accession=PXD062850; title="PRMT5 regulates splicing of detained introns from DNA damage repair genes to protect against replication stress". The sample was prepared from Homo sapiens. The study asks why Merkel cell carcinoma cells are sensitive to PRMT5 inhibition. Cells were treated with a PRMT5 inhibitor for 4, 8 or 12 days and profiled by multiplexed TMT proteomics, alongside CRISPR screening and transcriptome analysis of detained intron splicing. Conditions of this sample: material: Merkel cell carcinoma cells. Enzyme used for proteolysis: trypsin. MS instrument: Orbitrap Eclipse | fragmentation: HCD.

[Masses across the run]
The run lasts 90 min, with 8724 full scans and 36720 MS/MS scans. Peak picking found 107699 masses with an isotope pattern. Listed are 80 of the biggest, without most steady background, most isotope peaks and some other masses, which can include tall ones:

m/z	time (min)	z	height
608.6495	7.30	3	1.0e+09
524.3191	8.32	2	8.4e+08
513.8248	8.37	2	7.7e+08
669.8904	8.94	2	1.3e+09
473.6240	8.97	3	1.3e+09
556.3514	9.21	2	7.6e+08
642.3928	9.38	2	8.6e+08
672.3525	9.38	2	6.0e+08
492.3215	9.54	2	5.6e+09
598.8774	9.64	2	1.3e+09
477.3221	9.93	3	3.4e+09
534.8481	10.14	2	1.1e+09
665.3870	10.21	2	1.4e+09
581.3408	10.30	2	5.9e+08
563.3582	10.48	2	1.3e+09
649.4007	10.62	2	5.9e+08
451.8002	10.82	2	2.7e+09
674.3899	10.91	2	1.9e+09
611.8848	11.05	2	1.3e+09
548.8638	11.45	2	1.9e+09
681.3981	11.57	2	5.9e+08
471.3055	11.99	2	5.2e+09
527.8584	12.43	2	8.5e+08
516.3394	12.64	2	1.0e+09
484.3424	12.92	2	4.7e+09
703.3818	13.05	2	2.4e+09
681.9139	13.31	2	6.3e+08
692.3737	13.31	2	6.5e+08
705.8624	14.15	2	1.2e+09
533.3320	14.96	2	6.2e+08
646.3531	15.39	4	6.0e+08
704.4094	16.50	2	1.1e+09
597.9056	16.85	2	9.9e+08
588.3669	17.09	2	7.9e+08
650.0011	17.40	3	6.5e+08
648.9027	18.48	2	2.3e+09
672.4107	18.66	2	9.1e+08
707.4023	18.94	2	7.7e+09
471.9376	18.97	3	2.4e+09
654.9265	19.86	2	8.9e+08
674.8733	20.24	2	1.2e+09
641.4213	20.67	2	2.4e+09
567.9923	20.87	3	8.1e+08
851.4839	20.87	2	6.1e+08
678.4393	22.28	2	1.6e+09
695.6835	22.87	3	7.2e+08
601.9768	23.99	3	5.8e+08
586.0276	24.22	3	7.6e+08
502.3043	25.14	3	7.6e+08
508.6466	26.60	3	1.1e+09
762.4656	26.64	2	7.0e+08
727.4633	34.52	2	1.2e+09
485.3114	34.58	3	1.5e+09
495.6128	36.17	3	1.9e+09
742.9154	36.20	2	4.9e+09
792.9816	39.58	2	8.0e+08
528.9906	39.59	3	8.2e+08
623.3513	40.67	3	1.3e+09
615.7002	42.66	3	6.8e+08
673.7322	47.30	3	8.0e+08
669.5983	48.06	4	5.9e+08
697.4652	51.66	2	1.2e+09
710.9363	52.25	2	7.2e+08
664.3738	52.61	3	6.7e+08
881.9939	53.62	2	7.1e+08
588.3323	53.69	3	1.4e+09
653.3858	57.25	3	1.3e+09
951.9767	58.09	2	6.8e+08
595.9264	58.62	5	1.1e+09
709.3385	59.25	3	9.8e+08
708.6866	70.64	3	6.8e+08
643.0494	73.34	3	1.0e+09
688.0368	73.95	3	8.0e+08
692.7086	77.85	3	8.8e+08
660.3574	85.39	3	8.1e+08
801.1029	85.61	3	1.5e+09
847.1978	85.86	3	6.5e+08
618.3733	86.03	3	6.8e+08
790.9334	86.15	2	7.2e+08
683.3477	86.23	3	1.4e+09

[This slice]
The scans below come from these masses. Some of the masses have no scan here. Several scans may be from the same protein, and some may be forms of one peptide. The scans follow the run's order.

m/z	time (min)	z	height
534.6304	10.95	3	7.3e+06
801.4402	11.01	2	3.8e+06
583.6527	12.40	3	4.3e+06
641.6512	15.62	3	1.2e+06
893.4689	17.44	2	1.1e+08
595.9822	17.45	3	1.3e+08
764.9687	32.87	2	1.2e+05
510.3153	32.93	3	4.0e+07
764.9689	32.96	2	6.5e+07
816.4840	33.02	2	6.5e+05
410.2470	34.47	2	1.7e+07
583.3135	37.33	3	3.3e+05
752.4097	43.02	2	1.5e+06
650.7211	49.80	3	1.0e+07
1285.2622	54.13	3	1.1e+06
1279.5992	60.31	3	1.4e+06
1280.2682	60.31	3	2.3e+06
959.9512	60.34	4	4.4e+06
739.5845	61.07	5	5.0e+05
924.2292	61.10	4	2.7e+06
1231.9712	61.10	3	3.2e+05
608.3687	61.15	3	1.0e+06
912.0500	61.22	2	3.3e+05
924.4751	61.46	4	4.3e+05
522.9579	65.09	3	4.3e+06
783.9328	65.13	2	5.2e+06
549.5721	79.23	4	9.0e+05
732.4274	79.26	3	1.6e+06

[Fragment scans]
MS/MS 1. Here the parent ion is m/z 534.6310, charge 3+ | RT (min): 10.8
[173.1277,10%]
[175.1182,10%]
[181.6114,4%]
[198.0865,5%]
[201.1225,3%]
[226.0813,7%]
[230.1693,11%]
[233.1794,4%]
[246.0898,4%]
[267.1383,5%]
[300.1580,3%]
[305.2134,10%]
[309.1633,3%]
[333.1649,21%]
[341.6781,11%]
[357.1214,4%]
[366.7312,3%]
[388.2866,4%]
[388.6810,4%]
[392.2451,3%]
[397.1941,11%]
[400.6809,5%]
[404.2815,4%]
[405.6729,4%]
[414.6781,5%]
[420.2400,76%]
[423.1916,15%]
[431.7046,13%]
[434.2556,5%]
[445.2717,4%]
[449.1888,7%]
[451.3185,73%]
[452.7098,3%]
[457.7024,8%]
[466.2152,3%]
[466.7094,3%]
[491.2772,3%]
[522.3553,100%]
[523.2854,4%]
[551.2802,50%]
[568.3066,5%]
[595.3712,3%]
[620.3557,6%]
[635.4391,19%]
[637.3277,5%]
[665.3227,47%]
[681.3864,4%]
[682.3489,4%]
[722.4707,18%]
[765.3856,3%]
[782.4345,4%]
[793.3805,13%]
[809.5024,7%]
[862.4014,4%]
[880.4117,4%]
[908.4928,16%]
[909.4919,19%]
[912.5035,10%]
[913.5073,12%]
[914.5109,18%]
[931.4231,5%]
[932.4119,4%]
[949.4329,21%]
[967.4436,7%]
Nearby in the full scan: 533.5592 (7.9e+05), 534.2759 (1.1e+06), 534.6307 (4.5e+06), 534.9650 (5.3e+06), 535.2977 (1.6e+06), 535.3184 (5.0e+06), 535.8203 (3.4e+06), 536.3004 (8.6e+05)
Putative IDs:
#1 (tmtpro)-DMNQSSLAK(tmtpro)	99%
Protein: DNA-binding protein SATB1 (SATB1, Q01826)
Assignments:
- y2, 522.3553
- b1, 420.2400
- y1, 451.3185
- b2, 551.2802
- b3, 665.3227
- b6-H2O, 949.4329
- y3, 635.4391
- y4, 722.4707
- b4, 793.3805
- tag ion, 305.2134
- SL-CO internal, 173.1277
- y5, 809.5024
- b6, 967.4436
- a3, 637.3277
- b5-H2O, 862.4014
- a2, 523.2854
- MN internal, 246.0898
- b5, 880.4117
- a4, 765.3856
- SL internal, 201.1225
- a1, 392.2451

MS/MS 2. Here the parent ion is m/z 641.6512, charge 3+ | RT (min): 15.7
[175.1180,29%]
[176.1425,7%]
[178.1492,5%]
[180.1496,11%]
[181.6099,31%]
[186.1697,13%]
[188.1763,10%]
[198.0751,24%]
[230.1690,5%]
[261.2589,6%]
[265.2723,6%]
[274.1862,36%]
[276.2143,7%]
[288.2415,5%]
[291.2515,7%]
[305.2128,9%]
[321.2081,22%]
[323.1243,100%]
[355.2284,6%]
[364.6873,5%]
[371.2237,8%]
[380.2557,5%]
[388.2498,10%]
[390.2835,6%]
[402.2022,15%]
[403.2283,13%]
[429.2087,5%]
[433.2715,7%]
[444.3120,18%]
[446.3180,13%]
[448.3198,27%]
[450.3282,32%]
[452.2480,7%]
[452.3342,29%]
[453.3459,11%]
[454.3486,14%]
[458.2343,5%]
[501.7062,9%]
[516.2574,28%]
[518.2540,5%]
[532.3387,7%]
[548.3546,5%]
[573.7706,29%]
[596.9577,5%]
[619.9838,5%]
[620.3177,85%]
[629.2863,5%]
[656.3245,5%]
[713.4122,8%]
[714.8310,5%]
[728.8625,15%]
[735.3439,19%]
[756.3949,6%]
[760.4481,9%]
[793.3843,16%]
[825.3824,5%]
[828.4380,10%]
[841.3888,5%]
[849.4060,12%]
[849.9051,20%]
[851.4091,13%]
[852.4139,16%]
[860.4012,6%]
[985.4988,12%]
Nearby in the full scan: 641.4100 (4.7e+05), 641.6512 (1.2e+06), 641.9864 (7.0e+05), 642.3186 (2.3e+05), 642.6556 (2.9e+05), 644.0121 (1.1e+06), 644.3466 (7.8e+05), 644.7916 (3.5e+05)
Putative IDs:
#1 (tmtpro)-M(ox)PLDDLDREDEVR	99%
Protein: Nuclear pore complex protein Nup107 (NUP107, P57740)
Assignments:
- parent-CH4SO³⁺, 620.3177
- y2, 274.1862
- y1, 175.1180
- y9²⁺, 573.7706
- y8²⁺, 516.2574
- y6²⁺, 402.2022
- y3, 403.2283
- b5-CH4SO, 828.4380
- tag ion, 305.2128
- b4-CH4SO, 713.4122
- b1, 452.2480
- y4, 518.2540
- b11²⁺, 825.3824
- y5-H2O, 629.2863

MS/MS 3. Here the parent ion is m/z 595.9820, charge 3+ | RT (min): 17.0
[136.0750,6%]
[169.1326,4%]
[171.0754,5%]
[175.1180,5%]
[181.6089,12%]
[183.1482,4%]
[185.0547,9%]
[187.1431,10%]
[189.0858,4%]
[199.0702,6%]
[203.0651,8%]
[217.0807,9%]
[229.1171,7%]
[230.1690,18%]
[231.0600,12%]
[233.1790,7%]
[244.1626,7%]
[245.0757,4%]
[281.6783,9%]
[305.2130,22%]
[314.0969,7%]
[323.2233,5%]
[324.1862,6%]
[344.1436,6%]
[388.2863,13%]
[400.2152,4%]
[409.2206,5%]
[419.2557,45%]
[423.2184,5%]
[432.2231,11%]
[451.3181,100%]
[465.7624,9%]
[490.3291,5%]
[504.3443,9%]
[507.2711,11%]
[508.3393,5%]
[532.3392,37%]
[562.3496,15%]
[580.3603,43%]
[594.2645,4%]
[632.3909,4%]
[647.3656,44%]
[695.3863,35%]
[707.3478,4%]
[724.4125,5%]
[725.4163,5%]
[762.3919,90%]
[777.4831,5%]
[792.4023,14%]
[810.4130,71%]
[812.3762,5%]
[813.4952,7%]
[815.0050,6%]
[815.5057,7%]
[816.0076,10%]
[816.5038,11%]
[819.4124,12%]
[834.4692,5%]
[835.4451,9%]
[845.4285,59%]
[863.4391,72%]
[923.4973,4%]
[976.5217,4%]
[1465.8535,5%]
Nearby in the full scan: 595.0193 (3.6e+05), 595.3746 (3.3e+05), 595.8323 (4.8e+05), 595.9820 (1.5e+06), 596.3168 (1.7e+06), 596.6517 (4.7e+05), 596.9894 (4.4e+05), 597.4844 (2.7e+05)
Putative IDs:
#1 (tmtpro)-NLDDTIDDEK(tmtpro)	99%
Protein: Polyadenylate-binding protein 4 (PABPC4, Q13310) (or a close relative)
Assignments:
- y1, 451.3181
- b4, 762.3919
- b5, 863.4391
- y4, 810.4130
- b5-H2O, 845.4285
- b1, 419.2557
- b3, 647.3656
- y2, 580.3603
- b2, 532.3392
- y3, 695.3863
- tag ion, 305.2130
- y2-H2O, 562.3496
- y4-H2O, 792.4023
- DD internal, 231.0600
- a5, 835.4451
- y2-H2O²⁺, 281.6783
- a2, 504.3443
- DT internal, 217.0807
- DD-CO internal, 203.0651
- LD internal, 229.1171
- DT-H2O internal, 199.0702
- LDD internal, 344.1436
- y5, 923.4973
- DT-CO internal, 189.0858
- b6, 976.5217
- DE internal, 245.0757

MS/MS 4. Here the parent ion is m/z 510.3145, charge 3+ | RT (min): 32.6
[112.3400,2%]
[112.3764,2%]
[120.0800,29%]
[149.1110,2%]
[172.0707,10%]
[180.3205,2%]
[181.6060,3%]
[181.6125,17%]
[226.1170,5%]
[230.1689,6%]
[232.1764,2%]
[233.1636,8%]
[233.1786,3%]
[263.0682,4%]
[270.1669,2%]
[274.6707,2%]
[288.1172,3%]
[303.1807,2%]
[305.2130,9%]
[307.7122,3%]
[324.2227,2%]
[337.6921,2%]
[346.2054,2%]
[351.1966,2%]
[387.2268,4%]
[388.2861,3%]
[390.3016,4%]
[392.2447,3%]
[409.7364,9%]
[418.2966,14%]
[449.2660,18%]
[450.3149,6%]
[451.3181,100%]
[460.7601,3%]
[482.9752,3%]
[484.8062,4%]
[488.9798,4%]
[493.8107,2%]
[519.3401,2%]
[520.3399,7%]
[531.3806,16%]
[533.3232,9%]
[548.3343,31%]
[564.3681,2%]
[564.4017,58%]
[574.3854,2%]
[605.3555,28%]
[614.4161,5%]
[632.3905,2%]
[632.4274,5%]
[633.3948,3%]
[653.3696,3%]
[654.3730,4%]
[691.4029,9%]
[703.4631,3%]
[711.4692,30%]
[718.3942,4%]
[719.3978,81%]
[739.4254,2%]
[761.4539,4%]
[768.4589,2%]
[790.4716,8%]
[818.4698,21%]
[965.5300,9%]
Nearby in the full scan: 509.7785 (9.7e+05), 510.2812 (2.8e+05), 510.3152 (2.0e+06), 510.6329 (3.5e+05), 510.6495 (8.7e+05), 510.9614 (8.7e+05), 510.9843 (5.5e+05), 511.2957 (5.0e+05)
Putative IDs:
#1 (tmtpro)-SGVGNVFIK(tmtpro)	99%
Protein: Polyadenylate-binding protein 4 (PABPC4, Q13310) (or a close relative)
Assignments:
- y1, 451.3181
- b5, 719.3978
- y2, 564.4017
- b3, 548.3343
- y3, 711.4692
- imm. F, 120.0800
- b4, 605.3555
- b6, 818.4698
- b2, 449.2660
- GN internal, 172.0707
- b7, 965.5300
- tag ion, 305.2130
- a5, 691.4029
- a6, 790.4716
- a3, 520.3399
- b1, 392.2447

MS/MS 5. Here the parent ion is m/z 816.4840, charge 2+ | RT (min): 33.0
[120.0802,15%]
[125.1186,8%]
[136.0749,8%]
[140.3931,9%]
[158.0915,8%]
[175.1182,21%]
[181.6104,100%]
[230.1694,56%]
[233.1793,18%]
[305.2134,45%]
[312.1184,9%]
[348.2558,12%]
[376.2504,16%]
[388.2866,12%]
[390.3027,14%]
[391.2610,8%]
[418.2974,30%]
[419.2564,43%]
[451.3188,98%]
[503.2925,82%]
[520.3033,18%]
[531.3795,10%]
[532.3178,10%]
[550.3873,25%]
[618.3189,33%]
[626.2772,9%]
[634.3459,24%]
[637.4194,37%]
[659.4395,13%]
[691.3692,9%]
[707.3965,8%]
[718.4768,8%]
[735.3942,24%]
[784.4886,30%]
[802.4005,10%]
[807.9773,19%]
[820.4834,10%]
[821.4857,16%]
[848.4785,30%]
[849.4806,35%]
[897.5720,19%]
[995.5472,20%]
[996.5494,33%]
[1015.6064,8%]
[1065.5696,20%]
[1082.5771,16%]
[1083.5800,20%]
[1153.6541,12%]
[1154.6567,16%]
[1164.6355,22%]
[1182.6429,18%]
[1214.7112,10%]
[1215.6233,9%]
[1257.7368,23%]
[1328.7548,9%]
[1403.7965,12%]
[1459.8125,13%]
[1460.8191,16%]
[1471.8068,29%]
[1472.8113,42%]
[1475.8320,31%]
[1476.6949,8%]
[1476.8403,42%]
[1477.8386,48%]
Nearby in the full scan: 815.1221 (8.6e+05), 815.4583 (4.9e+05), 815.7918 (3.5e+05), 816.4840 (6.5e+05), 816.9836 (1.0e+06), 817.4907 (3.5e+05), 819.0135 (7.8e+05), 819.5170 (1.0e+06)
Putative IDs:
#1 (tmtpro)-NTNTLFSVK(tmtpro)	99%
Protein: DNA-binding protein SATB1 (SATB1, Q01826)
Assignments:
- y1, 451.3188
- tag ion, 305.2134
- b1, 419.2564
- y3, 637.4194
- y4, 784.4886
- b5, 848.4785
- y2, 550.3873
- b3, 634.3459
- b4, 735.3942
- b7 13C, 1083.5800
- b6, 995.5472
- y5, 897.5720
- parent-NH3²⁺, 807.9773
- b2, 520.3033
- b7, 1082.5771
- imm. F, 120.0802
- a5, 820.4834
- a1, 391.2610
- a4, 707.3965

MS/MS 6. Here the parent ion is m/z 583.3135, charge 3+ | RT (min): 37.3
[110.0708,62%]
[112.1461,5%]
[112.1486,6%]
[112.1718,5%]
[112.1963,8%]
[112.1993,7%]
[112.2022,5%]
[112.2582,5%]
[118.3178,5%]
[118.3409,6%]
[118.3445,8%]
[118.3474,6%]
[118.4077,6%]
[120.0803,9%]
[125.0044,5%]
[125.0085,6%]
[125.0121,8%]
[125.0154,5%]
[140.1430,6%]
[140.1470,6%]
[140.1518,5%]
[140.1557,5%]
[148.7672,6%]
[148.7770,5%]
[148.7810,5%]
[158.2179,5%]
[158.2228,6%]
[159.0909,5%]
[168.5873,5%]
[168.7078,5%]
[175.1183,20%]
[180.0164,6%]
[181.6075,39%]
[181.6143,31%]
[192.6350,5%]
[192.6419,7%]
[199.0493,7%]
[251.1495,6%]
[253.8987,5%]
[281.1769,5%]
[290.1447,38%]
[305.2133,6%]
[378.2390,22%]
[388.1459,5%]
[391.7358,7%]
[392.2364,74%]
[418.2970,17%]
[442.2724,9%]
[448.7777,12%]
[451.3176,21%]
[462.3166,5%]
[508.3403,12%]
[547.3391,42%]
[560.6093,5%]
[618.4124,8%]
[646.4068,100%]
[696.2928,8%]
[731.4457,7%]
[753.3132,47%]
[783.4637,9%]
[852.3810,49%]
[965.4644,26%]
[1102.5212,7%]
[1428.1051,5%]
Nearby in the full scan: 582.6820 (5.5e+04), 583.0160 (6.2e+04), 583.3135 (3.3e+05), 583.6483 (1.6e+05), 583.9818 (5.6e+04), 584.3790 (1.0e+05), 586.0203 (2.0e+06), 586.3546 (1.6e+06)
Putative IDs:
#1 (tmtpro)-LEVHLVGGFSDDR	99%
Protein: Protein N-terminal asparagine amidohydrolase (NTAN1, Q96AB6)
Assignments:
- b3, 646.4068
- b4²⁺, 392.2364
- imm. H, 110.0708
- y8, 852.3810
- y7, 753.3132
- b2, 547.3391
- y2, 290.1447
- y9, 965.4644
- y1, 175.1183
- b1, 418.2970
- b5²⁺, 448.7777
- imm. F, 120.0803
- b4, 783.4637
- y6, 696.2928
- a3, 618.4124
- y10, 1102.5212
- HL internal, 251.1495
- tag ion, 305.2133
- y3-NH3, 388.1459

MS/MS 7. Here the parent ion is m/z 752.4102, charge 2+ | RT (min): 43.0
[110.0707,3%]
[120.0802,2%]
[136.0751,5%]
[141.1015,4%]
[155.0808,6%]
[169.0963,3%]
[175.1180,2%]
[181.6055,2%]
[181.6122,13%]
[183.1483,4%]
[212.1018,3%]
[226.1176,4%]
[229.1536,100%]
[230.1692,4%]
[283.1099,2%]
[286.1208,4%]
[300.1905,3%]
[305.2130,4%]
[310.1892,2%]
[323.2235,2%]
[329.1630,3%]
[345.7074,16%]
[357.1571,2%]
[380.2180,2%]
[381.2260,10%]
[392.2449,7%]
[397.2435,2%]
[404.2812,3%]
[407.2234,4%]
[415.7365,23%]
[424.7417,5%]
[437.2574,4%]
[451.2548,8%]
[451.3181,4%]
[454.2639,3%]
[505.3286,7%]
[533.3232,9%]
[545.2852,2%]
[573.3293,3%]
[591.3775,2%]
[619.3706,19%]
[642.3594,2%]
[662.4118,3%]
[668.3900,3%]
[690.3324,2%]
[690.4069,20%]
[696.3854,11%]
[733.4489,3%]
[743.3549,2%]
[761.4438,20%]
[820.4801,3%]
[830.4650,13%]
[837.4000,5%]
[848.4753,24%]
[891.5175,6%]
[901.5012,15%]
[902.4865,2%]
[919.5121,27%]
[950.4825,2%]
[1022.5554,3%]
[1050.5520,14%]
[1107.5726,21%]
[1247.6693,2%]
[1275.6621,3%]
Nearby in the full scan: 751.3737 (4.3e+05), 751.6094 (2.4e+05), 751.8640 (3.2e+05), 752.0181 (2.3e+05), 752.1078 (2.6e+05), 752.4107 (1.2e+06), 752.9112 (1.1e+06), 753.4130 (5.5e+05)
Putative IDs:
#1 (tmtpro)-SLNAASAMGPAPL	99%
Protein: DNA-binding protein SATB1 (SATB1, Q01826)
Assignments:
- y2, 229.1536
- b7, 919.5121
- b6, 848.4753
- b9, 1107.5726
- b4, 690.4069
- b5, 761.4438
- b3, 619.3706
- b7-H2O, 901.5012
- b8, 1050.5520
- b6-H2O, 830.4650
- b2, 505.3286
- b1, 392.2449
- a7, 891.5175
- GP internal, 155.0808
- MGP internal, 286.1208
- tag ion, 305.2130
- PA-CO internal, 141.1015
- GPA internal, 226.1176
- a4, 662.4118
- b11, 1275.6621
- a5, 733.4489
- y5, 454.2639
- a6, 820.4801
- y3, 300.1905
- a8, 1022.5554
- PA internal, 169.0963
- AMGP internal, 357.1571
- b7-NH3, 902.4865
- a11, 1247.6693
- a3, 591.3775
- y4, 397.2435

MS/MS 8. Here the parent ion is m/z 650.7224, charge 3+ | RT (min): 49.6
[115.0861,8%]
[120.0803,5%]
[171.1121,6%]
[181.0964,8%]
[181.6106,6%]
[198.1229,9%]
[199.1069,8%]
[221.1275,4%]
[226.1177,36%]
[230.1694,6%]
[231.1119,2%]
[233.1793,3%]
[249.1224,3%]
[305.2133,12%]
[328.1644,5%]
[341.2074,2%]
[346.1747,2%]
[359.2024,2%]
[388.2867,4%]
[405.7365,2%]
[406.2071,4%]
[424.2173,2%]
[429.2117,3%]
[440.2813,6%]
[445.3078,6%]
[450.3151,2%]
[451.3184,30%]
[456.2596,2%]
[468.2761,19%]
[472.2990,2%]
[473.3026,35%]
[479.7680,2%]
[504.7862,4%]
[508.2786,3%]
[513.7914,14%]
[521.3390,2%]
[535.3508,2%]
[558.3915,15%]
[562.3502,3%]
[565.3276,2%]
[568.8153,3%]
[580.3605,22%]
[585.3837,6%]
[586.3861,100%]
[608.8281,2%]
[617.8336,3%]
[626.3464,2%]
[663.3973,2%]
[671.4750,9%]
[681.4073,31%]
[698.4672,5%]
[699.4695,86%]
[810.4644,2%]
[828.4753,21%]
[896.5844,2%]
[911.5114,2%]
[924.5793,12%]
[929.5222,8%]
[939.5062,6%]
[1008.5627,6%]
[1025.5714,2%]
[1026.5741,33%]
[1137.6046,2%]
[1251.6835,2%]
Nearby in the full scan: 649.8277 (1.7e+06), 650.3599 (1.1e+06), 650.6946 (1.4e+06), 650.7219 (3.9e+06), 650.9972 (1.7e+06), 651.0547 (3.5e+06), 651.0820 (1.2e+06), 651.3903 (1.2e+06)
Putative IDs:
#1 (tmtpro)-PALIPQPTFTEK(tmtpro)	99%
Protein: Nuclear pore complex protein Nup107 (NUP107, P57740)
Assignments:
- b3, 586.3861
- b4, 699.4695
- PQ internal, 226.1177
- b2, 473.3026
- y6, 1026.5741
- y3, 681.4073
- y1, 451.3184
- y2, 580.3605
- y4, 828.4753
- a3, 558.3915
- y6²⁺, 513.7914
- tag ion, 305.2133
- b6, 924.5793
- a4, 671.4750
- PQ-CO internal, 198.1229
- PT internal, 199.1069
- PT-H2O internal, 181.0964
- y5, 929.5222
- PT-CO internal, 171.1121
- y6-H2O, 1008.5627
- a2, 445.3078
- imm. F, 120.0803
- PTF-H2O internal, 328.1644
- y6-H2O²⁺, 504.7862
- TF-CO internal, 221.1275
- TF internal, 249.1224
- y7-H2O²⁺, 568.8153
- y8-NH3²⁺, 617.8336
- y2-H2O, 562.3502
- a6, 896.5844
- y7-NH3, 1137.6046
- y5-H2O, 911.5114
- PQPT internal, 424.2173
- PTF internal, 346.1747
- TF-H2O internal, 231.1119
- y4-H2O, 810.4644
- y5-H2O²⁺, 456.2596
- y8²⁺, 626.3464
- y4-H2O²⁺, 405.7365
- y3-H2O, 663.3973
- y3²⁺, 341.2074
- y8, 1251.6835

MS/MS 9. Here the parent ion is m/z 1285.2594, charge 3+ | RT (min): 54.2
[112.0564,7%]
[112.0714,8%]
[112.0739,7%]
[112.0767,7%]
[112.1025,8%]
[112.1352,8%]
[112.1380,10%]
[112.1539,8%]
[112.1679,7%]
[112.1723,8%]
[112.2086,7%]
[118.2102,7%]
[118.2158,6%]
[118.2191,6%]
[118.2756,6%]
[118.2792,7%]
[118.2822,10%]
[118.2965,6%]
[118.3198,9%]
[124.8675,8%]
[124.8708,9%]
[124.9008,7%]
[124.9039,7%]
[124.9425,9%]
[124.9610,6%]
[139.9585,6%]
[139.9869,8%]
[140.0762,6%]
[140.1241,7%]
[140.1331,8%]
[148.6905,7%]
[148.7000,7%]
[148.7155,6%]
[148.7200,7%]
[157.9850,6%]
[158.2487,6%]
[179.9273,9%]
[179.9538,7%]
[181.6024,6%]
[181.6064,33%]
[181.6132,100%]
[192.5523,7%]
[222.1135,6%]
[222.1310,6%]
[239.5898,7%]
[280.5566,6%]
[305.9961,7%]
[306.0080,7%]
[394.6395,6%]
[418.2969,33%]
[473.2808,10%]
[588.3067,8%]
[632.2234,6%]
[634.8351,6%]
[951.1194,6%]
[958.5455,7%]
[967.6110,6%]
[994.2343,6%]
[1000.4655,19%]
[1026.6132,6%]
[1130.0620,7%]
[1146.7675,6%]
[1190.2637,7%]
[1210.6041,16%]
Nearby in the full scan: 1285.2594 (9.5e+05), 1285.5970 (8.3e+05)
Putative IDs:
#1 (tmtpro)-IPQDSIAEIYN(deam)QC(cam)EEQGM(ox)ESPLPAEDDNAIR	35%
#2 (tmtpro)-IPQDSIAEIYNQ(deam)C(cam)EEQGM(ox)ESPLPAEDDNAIR	10%
#3 (tmtpro)-IPQDSIAEIYNQC(cam)EEQ(deam)GM(ox)ESPLPAEDDNAIR	10%
#4 (tmtpro)-IPQDSIAEIYNQC(cam)EEQGM(ox)ESPLPAEDDNAIR picked at isotope +1	5%
Protein: Nuclear pore complex protein Nup107 (NUP107, P57740), if the peptide is right
Assignments for the first candidate:
- b1, 418.2969
- y9, 1000.4655
- y11, 1210.6041
- y4, 473.2808
- y5, 588.3067
- b6, 958.5455

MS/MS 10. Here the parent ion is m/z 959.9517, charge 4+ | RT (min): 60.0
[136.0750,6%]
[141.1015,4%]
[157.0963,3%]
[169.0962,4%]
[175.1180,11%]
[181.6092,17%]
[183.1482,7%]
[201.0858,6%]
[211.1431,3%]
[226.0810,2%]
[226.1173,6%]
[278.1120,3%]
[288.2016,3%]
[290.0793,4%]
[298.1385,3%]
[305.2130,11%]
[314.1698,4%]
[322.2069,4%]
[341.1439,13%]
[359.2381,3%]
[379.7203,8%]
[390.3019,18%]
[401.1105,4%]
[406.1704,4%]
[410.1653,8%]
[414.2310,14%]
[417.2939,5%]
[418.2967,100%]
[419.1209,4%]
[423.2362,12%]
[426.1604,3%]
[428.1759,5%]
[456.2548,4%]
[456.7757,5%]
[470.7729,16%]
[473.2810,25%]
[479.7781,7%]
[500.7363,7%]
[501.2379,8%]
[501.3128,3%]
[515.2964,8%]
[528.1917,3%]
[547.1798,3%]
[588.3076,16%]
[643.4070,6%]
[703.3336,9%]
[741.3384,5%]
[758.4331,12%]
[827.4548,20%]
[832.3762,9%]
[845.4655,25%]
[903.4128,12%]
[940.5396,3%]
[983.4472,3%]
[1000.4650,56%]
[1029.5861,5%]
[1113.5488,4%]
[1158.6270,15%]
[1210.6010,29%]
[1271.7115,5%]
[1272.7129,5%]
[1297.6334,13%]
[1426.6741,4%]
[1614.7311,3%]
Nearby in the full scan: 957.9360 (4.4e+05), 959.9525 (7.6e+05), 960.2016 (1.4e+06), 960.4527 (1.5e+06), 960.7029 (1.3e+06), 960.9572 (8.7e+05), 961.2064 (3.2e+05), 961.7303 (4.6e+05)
Putative IDs:
#1 (tmtpro)-IPQDSIAEIYNQC(cam)EEQGMESPLPAEDDNAIR	99%
Protein: Nuclear pore complex protein Nup107 (NUP107, P57740)
Assignments:
- b1, 418.2967
- y9, 1000.4650
- y11, 1210.6010
- b5, 845.4655
- y4, 473.2810
- b5-H2O, 827.4548
- a1, 390.3019
- y5, 588.3076
- b8, 1158.6270
- PQD internal, 341.1439
- y12, 1297.6334
- b4, 758.4331
- y8, 903.4128
- tag ion, 305.2130
- y1, 175.1180
- y6, 703.3336
- y7, 832.3762
- y9²⁺ 13C, 501.2379
- y9²⁺, 500.7363
- PL-CO internal, 183.1482
- b3, 643.4070
- AE internal, 201.0858
- PQ internal, 226.1173
- imm. Y, 136.0750
- PQDS internal, 428.1759
- b9 13C, 1272.7129
- b7, 1029.5861
- b9, 1271.7115
- YNQ internal, 406.1704
- C(cam)E internal, 290.0793
- PA internal, 169.0962
- y13, 1426.6741
- C(cam)EE-H2O internal, 401.1105
- IAE internal, 314.1698
- PA-CO internal, 141.1015
- y4-NH3, 456.2548
- y10, 1113.5488
- C(cam)EE internal, 419.1209
- y9-NH3, 983.4472
- PAE internal, 298.1385
- PL internal, 211.1431
- QC(cam)EE internal, 547.1798
- PAEDD internal, 528.1917
- y15, 1614.7311
- y2, 288.2016
- b6-H2O, 940.5396
- YN internal, 278.1120
- y3, 359.2381

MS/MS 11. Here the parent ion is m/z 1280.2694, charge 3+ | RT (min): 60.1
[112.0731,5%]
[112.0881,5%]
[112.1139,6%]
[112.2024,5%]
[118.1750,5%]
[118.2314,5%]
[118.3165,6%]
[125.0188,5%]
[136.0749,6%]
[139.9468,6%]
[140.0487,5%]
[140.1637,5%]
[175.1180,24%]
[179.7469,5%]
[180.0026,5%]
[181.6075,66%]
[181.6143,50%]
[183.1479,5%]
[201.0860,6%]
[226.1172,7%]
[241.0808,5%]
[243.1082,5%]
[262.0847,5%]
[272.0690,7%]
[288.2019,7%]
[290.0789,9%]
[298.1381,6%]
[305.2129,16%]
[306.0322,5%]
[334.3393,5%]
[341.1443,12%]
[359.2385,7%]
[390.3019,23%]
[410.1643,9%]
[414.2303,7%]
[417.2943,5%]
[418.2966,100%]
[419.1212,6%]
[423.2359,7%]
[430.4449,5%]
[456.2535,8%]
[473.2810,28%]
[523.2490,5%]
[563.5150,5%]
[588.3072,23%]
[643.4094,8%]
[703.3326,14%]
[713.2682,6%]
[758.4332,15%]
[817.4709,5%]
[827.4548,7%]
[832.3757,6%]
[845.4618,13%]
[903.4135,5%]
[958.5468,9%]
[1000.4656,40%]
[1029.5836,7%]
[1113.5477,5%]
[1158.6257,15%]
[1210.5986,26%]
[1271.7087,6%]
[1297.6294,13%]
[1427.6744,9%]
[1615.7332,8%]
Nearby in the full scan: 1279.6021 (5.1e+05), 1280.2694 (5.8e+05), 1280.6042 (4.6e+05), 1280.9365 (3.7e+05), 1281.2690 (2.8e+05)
Putative IDs:
#1 (tmtpro)-IPQDSIAEIYNQC(cam)EEQGMESPLPAEDDNAIR picked at isotope +2	98%
Protein: Nuclear pore complex protein Nup107 (NUP107, P57740)
Assignments:
- b1, 418.2966
- y9, 1000.4656
- y4, 473.2810
- y11, 1210.5986
- y1, 175.1180
- y5, 588.3072
- a1, 390.3019
- tag ion, 305.2129
- b4, 758.4332
- b8, 1158.6257
- y6, 703.3326
- y12, 1297.6294
- b5, 845.4618
- PQD internal, 341.1443
- C(cam)E internal, 290.0789
- b6, 958.5468
- b3, 643.4094
- y4-NH3, 456.2535
- C(cam)E-H2O internal, 272.0690
- b5-H2O, 827.4548
- y3, 359.2385
- y2, 288.2019
- b7, 1029.5836
- PQ internal, 226.1172
- b9, 1271.7087
- y7, 832.3757
- C(cam)EE internal, 419.1212
- imm. Y, 136.0749
- PAE internal, 298.1381
- AE internal, 201.0860
- C(cam)E-CO internal, 262.0847
- NQ internal, 243.1082
- y8, 903.4135
- y10, 1113.5477
- a5, 817.4709

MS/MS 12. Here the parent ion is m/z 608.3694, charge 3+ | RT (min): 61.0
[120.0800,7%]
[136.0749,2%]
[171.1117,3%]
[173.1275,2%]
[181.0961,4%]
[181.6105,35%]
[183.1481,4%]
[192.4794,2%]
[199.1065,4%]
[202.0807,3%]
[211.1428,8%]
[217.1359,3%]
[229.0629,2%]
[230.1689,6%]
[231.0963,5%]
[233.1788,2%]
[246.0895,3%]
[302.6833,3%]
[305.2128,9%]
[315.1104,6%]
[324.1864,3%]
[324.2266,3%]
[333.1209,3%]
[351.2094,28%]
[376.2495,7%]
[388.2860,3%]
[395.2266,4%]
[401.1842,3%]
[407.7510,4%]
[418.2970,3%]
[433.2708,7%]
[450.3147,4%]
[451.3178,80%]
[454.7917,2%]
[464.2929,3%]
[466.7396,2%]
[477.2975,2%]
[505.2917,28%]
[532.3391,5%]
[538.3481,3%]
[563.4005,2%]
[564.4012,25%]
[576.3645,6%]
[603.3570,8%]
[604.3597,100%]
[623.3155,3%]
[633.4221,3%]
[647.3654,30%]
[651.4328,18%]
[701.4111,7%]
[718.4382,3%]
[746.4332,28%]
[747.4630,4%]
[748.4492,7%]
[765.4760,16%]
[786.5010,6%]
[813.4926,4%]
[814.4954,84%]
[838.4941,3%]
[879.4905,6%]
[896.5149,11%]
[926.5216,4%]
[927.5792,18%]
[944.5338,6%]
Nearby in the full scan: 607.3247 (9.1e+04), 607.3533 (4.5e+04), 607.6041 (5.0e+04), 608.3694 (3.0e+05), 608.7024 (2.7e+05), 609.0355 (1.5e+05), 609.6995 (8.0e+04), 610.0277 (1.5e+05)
Putative IDs:
#1 (tmtpro)-AEVPLIMNSIK(tmtpro)	99%
Protein: Protein N-terminal asparagine amidohydrolase (NTAN1, Q96AB6)
Assignments:
- b3, 604.3597
- b5, 814.4954
- y1, 451.3178
- b2, 505.2917
- y2, 564.4012
- b6, 927.5792
- y3, 651.4328
- y4, 765.4760
- y5, 896.5149
- tag ion, 305.2128
- PL internal, 211.1428
- b4, 701.4111
- b1, 376.2495
- y4-NH3, 748.4492
- a3, 576.3645
- a5, 786.5010
- MNS-H2O internal, 315.1104
- y5-NH3, 879.4905
- y4-H2O, 747.4630
- PL-CO internal, 183.1481
- MN internal, 246.0895
- PLI internal, 324.2266
- y3-H2O, 633.4221
- NS internal, 202.0807
- MNS internal, 333.1209
- a2, 477.2975

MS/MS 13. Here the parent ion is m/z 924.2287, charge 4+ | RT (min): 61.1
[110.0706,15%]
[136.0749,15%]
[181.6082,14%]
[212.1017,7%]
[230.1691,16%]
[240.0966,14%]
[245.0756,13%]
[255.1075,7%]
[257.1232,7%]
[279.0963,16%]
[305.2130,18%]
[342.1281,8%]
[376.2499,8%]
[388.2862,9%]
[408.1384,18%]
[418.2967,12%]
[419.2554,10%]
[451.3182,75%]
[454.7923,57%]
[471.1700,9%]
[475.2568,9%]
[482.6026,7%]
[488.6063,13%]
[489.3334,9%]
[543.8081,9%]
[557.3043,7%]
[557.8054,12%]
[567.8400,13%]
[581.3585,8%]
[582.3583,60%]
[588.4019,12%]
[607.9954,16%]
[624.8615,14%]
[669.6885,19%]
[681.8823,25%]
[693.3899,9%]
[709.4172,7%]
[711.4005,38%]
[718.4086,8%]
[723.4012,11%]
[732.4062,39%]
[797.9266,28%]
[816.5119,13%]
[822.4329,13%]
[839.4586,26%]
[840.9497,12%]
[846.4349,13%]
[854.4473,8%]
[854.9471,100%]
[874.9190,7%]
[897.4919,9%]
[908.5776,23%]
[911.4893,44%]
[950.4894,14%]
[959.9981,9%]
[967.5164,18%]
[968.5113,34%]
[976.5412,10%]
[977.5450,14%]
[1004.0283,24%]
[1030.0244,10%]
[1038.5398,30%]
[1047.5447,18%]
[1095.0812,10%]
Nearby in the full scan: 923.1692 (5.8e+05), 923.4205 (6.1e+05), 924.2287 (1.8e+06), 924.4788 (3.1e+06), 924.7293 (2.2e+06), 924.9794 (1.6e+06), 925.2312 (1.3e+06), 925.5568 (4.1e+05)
Putative IDs:
#1 (tmtpro)-NGK(tmtpro)PENNTMNINASIYDEIQQEMK(tmtpro)	99%
Protein: DNA-binding protein SATB1 (SATB1, Q01826)
Assignments:
- b10²⁺, 854.9471
- y1, 451.3182
- y2, 582.3583
- b3²⁺, 454.7923
- b11²⁺, 911.4893
- b8²⁺, 732.4062
- y3, 711.4005
- b12²⁺, 968.5113
- b14-H2O²⁺, 1038.5398
- b9²⁺, 797.9266
- y4, 839.4586
- b7²⁺, 681.8823
- b13²⁺, 1004.0283
- b3, 908.5776
- tag ion, 305.2130
- y5, 967.5164
- b14²⁺, 1047.5447
- YDE internal, 408.1384
- YD internal, 279.0963
- imm. Y, 136.0749
- y5-NH3, 950.4894
- b6²⁺, 624.8615
- b5²⁺, 567.8400
- b10-NH3²⁺, 846.4349
- y4-NH3, 822.4329
- DE internal, 245.0756
- b8-H2O²⁺, 723.4012
- b15-H2O²⁺, 1095.0812
- b1, 419.2554
- y5-H2O²⁺, 475.2568
- y3-H2O, 693.3899
- b12-NH3²⁺, 959.9981
- QQ internal, 257.1232

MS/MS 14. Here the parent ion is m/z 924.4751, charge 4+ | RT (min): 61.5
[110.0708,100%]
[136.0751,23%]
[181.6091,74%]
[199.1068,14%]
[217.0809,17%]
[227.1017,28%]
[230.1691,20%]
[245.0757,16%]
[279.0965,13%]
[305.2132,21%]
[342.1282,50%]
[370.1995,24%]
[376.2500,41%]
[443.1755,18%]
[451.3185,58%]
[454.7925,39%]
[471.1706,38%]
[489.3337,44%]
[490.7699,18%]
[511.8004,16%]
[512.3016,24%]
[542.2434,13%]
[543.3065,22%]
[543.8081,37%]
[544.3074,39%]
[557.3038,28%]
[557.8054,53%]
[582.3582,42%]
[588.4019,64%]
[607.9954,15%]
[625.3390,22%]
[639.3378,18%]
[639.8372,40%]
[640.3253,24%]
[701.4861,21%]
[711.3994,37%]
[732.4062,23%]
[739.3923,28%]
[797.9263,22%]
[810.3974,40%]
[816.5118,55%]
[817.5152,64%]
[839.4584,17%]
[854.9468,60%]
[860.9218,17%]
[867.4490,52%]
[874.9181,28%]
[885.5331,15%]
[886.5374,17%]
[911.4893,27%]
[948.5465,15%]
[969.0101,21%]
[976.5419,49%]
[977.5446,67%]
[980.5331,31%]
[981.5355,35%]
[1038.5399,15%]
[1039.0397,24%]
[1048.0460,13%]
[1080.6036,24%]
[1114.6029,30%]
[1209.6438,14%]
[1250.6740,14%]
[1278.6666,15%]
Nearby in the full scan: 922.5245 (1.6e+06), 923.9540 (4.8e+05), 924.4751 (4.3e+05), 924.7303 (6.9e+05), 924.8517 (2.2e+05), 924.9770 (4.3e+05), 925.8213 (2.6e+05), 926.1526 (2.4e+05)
Compared with scan 13, the neutral mass is about 0.99 Da heavier. The peaks in common include that scan's b8²⁺, b9²⁺, b10²⁺, b11²⁺, y1, y2, y3 and y4. Moved by the same mass, divided by the ion's charge: that scan's b12²⁺ to 969.0101, b14²⁺ to 1048.0460.
Putative IDs:
#1 (tmtpro)-NGK(tmtpro)PENNTMNIN(deam)ASIYDEIQQEMK(tmtpro)	95%
Protein: DNA-binding protein SATB1 (SATB1, Q01826)
Assignments:
- b10²⁺, 854.9468
- y1, 451.3185
- y2, 582.3582
- b3²⁺, 454.7925
- y3, 711.3994
- b11²⁺, 911.4893
- b14-H2O²⁺, 1039.0397
- y6, 1080.6036
- b8²⁺, 732.4062
- imm. Y, 136.0751
- b9²⁺, 797.9263
- tag ion, 305.2132
- b12²⁺, 969.0101
- y4, 839.4584
- y7, 1209.6438
- b14²⁺, 1048.0460

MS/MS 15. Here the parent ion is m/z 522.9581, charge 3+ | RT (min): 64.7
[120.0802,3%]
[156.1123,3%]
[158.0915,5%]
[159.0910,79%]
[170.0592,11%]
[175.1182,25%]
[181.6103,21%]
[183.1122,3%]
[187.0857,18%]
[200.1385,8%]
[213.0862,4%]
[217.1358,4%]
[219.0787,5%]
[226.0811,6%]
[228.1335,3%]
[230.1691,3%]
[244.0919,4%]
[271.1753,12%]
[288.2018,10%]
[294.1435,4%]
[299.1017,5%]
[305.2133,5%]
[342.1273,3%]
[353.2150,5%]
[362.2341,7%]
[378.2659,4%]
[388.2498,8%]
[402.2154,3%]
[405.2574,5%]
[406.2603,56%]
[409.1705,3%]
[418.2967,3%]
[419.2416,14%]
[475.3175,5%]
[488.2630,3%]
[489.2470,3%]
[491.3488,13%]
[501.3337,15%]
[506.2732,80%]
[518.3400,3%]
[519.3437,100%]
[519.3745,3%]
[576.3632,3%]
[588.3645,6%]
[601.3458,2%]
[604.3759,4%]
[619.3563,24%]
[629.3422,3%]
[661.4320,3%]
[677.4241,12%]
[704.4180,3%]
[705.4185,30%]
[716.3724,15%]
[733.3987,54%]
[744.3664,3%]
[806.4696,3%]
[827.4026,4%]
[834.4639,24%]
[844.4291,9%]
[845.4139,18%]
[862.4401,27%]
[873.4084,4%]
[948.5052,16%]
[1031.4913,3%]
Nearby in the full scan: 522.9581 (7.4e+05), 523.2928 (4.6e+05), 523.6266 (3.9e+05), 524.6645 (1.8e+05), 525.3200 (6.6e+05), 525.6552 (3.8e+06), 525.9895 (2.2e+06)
Putative IDs:
#1 (tmtpro)-TLWENLSMIR	99%
Protein: DNA-binding protein SATB1 (SATB1, Q01826)
Assignments:
- b2, 519.3437
- y4, 506.2732
- imm. W, 159.0910
- b1, 406.2603
- y6, 733.3987
- b3, 705.4185
- y7, 862.4401
- y1, 175.1182
- y5, 619.3563
- b4, 834.4639
- y7-NH3, 845.4139
- b5, 948.5052
- b2-H2O, 501.3337
- y6-NH3, 716.3724
- y3, 419.2416
- a2, 491.3488
- y2-NH3, 271.1753
- a3, 677.4241
- y2, 288.2018
- y7-H2O, 844.4291
- NL-CO internal, 200.1385
- EN-H2O internal, 226.0811
- SM internal, 219.0787
- tag ion, 305.2133
- y1-NH3, 158.0915
- a1, 378.2659
- EN internal, 244.0919
- y8-NH3, 1031.4913
- y4-NH3, 489.2470
- a4, 806.4696
- y3-NH3, 402.2154
- NL internal, 228.1335
- y4-H2O, 488.2630
- y5-H2O, 601.3458

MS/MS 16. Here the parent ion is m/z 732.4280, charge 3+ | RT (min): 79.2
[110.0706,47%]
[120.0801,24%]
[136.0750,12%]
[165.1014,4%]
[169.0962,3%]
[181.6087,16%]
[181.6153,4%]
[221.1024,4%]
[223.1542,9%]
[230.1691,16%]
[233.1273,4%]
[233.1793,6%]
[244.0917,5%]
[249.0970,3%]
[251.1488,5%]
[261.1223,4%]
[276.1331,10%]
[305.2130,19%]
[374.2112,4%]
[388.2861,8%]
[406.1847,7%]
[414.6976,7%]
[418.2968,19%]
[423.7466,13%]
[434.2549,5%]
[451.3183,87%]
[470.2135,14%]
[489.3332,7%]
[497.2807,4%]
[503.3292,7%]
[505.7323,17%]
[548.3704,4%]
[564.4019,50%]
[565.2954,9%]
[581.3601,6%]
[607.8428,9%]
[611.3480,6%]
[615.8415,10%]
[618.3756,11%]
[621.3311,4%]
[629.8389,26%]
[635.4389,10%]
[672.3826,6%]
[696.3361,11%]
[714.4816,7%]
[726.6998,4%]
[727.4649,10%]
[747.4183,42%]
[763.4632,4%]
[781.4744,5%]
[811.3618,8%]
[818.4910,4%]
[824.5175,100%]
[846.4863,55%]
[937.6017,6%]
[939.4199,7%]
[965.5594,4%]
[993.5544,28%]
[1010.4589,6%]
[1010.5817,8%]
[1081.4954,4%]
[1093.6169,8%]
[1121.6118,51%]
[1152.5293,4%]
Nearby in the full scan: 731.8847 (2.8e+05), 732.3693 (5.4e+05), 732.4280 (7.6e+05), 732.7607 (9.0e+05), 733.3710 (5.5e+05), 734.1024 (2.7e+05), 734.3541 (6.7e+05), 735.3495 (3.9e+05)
Putative IDs:
#1 (tmtpro)-LAEEVFQHIPYIK(tmtpro)	99%
Protein: Isoleucine--tRNA ligase, mitochondrial (IARS2, Q9NSE4)
Assignments:
- y4, 824.5175
- y1, 451.3183
- b5, 846.4863
- b7, 1121.6118
- y2, 564.4019
- imm. H, 110.0706
- b4, 747.4183
- b6, 993.5544
- b8²⁺, 629.8389
- imm. F, 120.0801
- b1, 418.2968
- tag ion, 305.2130
- imm. Y, 136.0750
- b3, 618.3756
- y3, 727.4649
- FQ internal, 276.1331
- HI-CO internal, 223.1542
- a7, 1093.6169
- b2, 489.3332
- y5, 937.6017
- HI internal, 251.1488
- PY internal, 261.1223
- b8-NH3²⁺, 621.3311
- a5, 818.4910
- PY-CO internal, 233.1273
- a6, 965.5594

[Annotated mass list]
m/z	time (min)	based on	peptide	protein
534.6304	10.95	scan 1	(tmtpro)-DMNQSSLAK(tmtpro)	SATB1
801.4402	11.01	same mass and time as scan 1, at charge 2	(tmtpro)-DMNQSSLAK(tmtpro)	SATB1
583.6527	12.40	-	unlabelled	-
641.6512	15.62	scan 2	(tmtpro)-M(ox)PLDDLDREDEVR	NUP107
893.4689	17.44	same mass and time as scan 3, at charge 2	(tmtpro)-NLDDTIDDEK(tmtpro)	PABPC4 (or a close relative)
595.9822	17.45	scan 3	(tmtpro)-NLDDTIDDEK(tmtpro)	PABPC4 (or a close relative)
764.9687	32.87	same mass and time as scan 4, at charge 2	(tmtpro)-SGVGNVFIK(tmtpro)	PABPC4 (or a close relative)
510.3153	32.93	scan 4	(tmtpro)-SGVGNVFIK(tmtpro)	PABPC4 (or a close relative)
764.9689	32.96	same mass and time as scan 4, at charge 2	(tmtpro)-SGVGNVFIK(tmtpro)	PABPC4 (or a close relative)
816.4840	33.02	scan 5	(tmtpro)-NTNTLFSVK(tmtpro)	SATB1
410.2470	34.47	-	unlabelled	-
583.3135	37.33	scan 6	(tmtpro)-LEVHLVGGFSDDR	NTAN1
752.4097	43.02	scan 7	(tmtpro)-SLNAASAMGPAPL	SATB1
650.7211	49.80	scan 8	(tmtpro)-PALIPQPTFTEK(tmtpro)	NUP107
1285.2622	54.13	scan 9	(tmtpro)-IPQDSIAEIYN(deam)QC(cam)EEQGM(ox)ESPLPAEDDNAIR (only a guess)	NUP107, if the peptide is right
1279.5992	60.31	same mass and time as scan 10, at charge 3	(tmtpro)-IPQDSIAEIYNQC(cam)EEQGMESPLPAEDDNAIR	NUP107
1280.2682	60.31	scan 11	(tmtpro)-IPQDSIAEIYNQC(cam)EEQGMESPLPAEDDNAIR picked at isotope +2	NUP107
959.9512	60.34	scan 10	(tmtpro)-IPQDSIAEIYNQC(cam)EEQGMESPLPAEDDNAIR	NUP107
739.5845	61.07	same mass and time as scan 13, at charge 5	(tmtpro)-NGK(tmtpro)PENNTMNINASIYDEIQQEMK(tmtpro)	SATB1
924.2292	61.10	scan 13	(tmtpro)-NGK(tmtpro)PENNTMNINASIYDEIQQEMK(tmtpro)	SATB1
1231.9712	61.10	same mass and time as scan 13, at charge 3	(tmtpro)-NGK(tmtpro)PENNTMNINASIYDEIQQEMK(tmtpro)	SATB1
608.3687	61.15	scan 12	(tmtpro)-AEVPLIMNSIK(tmtpro)	NTAN1
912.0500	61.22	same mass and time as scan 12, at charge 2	(tmtpro)-AEVPLIMNSIK(tmtpro)	NTAN1
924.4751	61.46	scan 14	(tmtpro)-NGK(tmtpro)PENNTMNIN(deam)ASIYDEIQQEMK(tmtpro)	SATB1
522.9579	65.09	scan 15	(tmtpro)-TLWENLSMIR	SATB1
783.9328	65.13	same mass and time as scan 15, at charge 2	(tmtpro)-TLWENLSMIR	SATB1
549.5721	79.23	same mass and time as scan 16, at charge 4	(tmtpro)-LAEEVFQHIPYIK(tmtpro)	IARS2
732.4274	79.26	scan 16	(tmtpro)-LAEEVFQHIPYIK(tmtpro)	IARS2

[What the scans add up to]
- Scans 1, 5, 7, 13, 14 and 15: 5 peptides of DNA-binding protein SATB1 (SATB1, Q01826). These scans cover residues 199-207, 451-463, 484-507, 544-553 and 736-744 of its 763 residues.
- Scans 2, 8, 10 and 11: 3 peptides of Nuclear pore complex protein Nup107 (NUP107, P57740). These scans cover residues 333-345, 715-745 and 774-785 of its 925 residues. Scan 9 may belong here too.
- Scans 3 and 4: 2 peptides of Polyadenylate-binding protein 4 (PABPC4, Q13310). These scans cover residues 96-104 and 300-309 of its 644 residues. Each could also come from a close relative.
- Scans 6 and 12: 2 peptides of Protein N-terminal asparagine amidohydrolase (NTAN1, Q96AB6). These scans cover residues 100-110 and 121-133 of its 310 residues.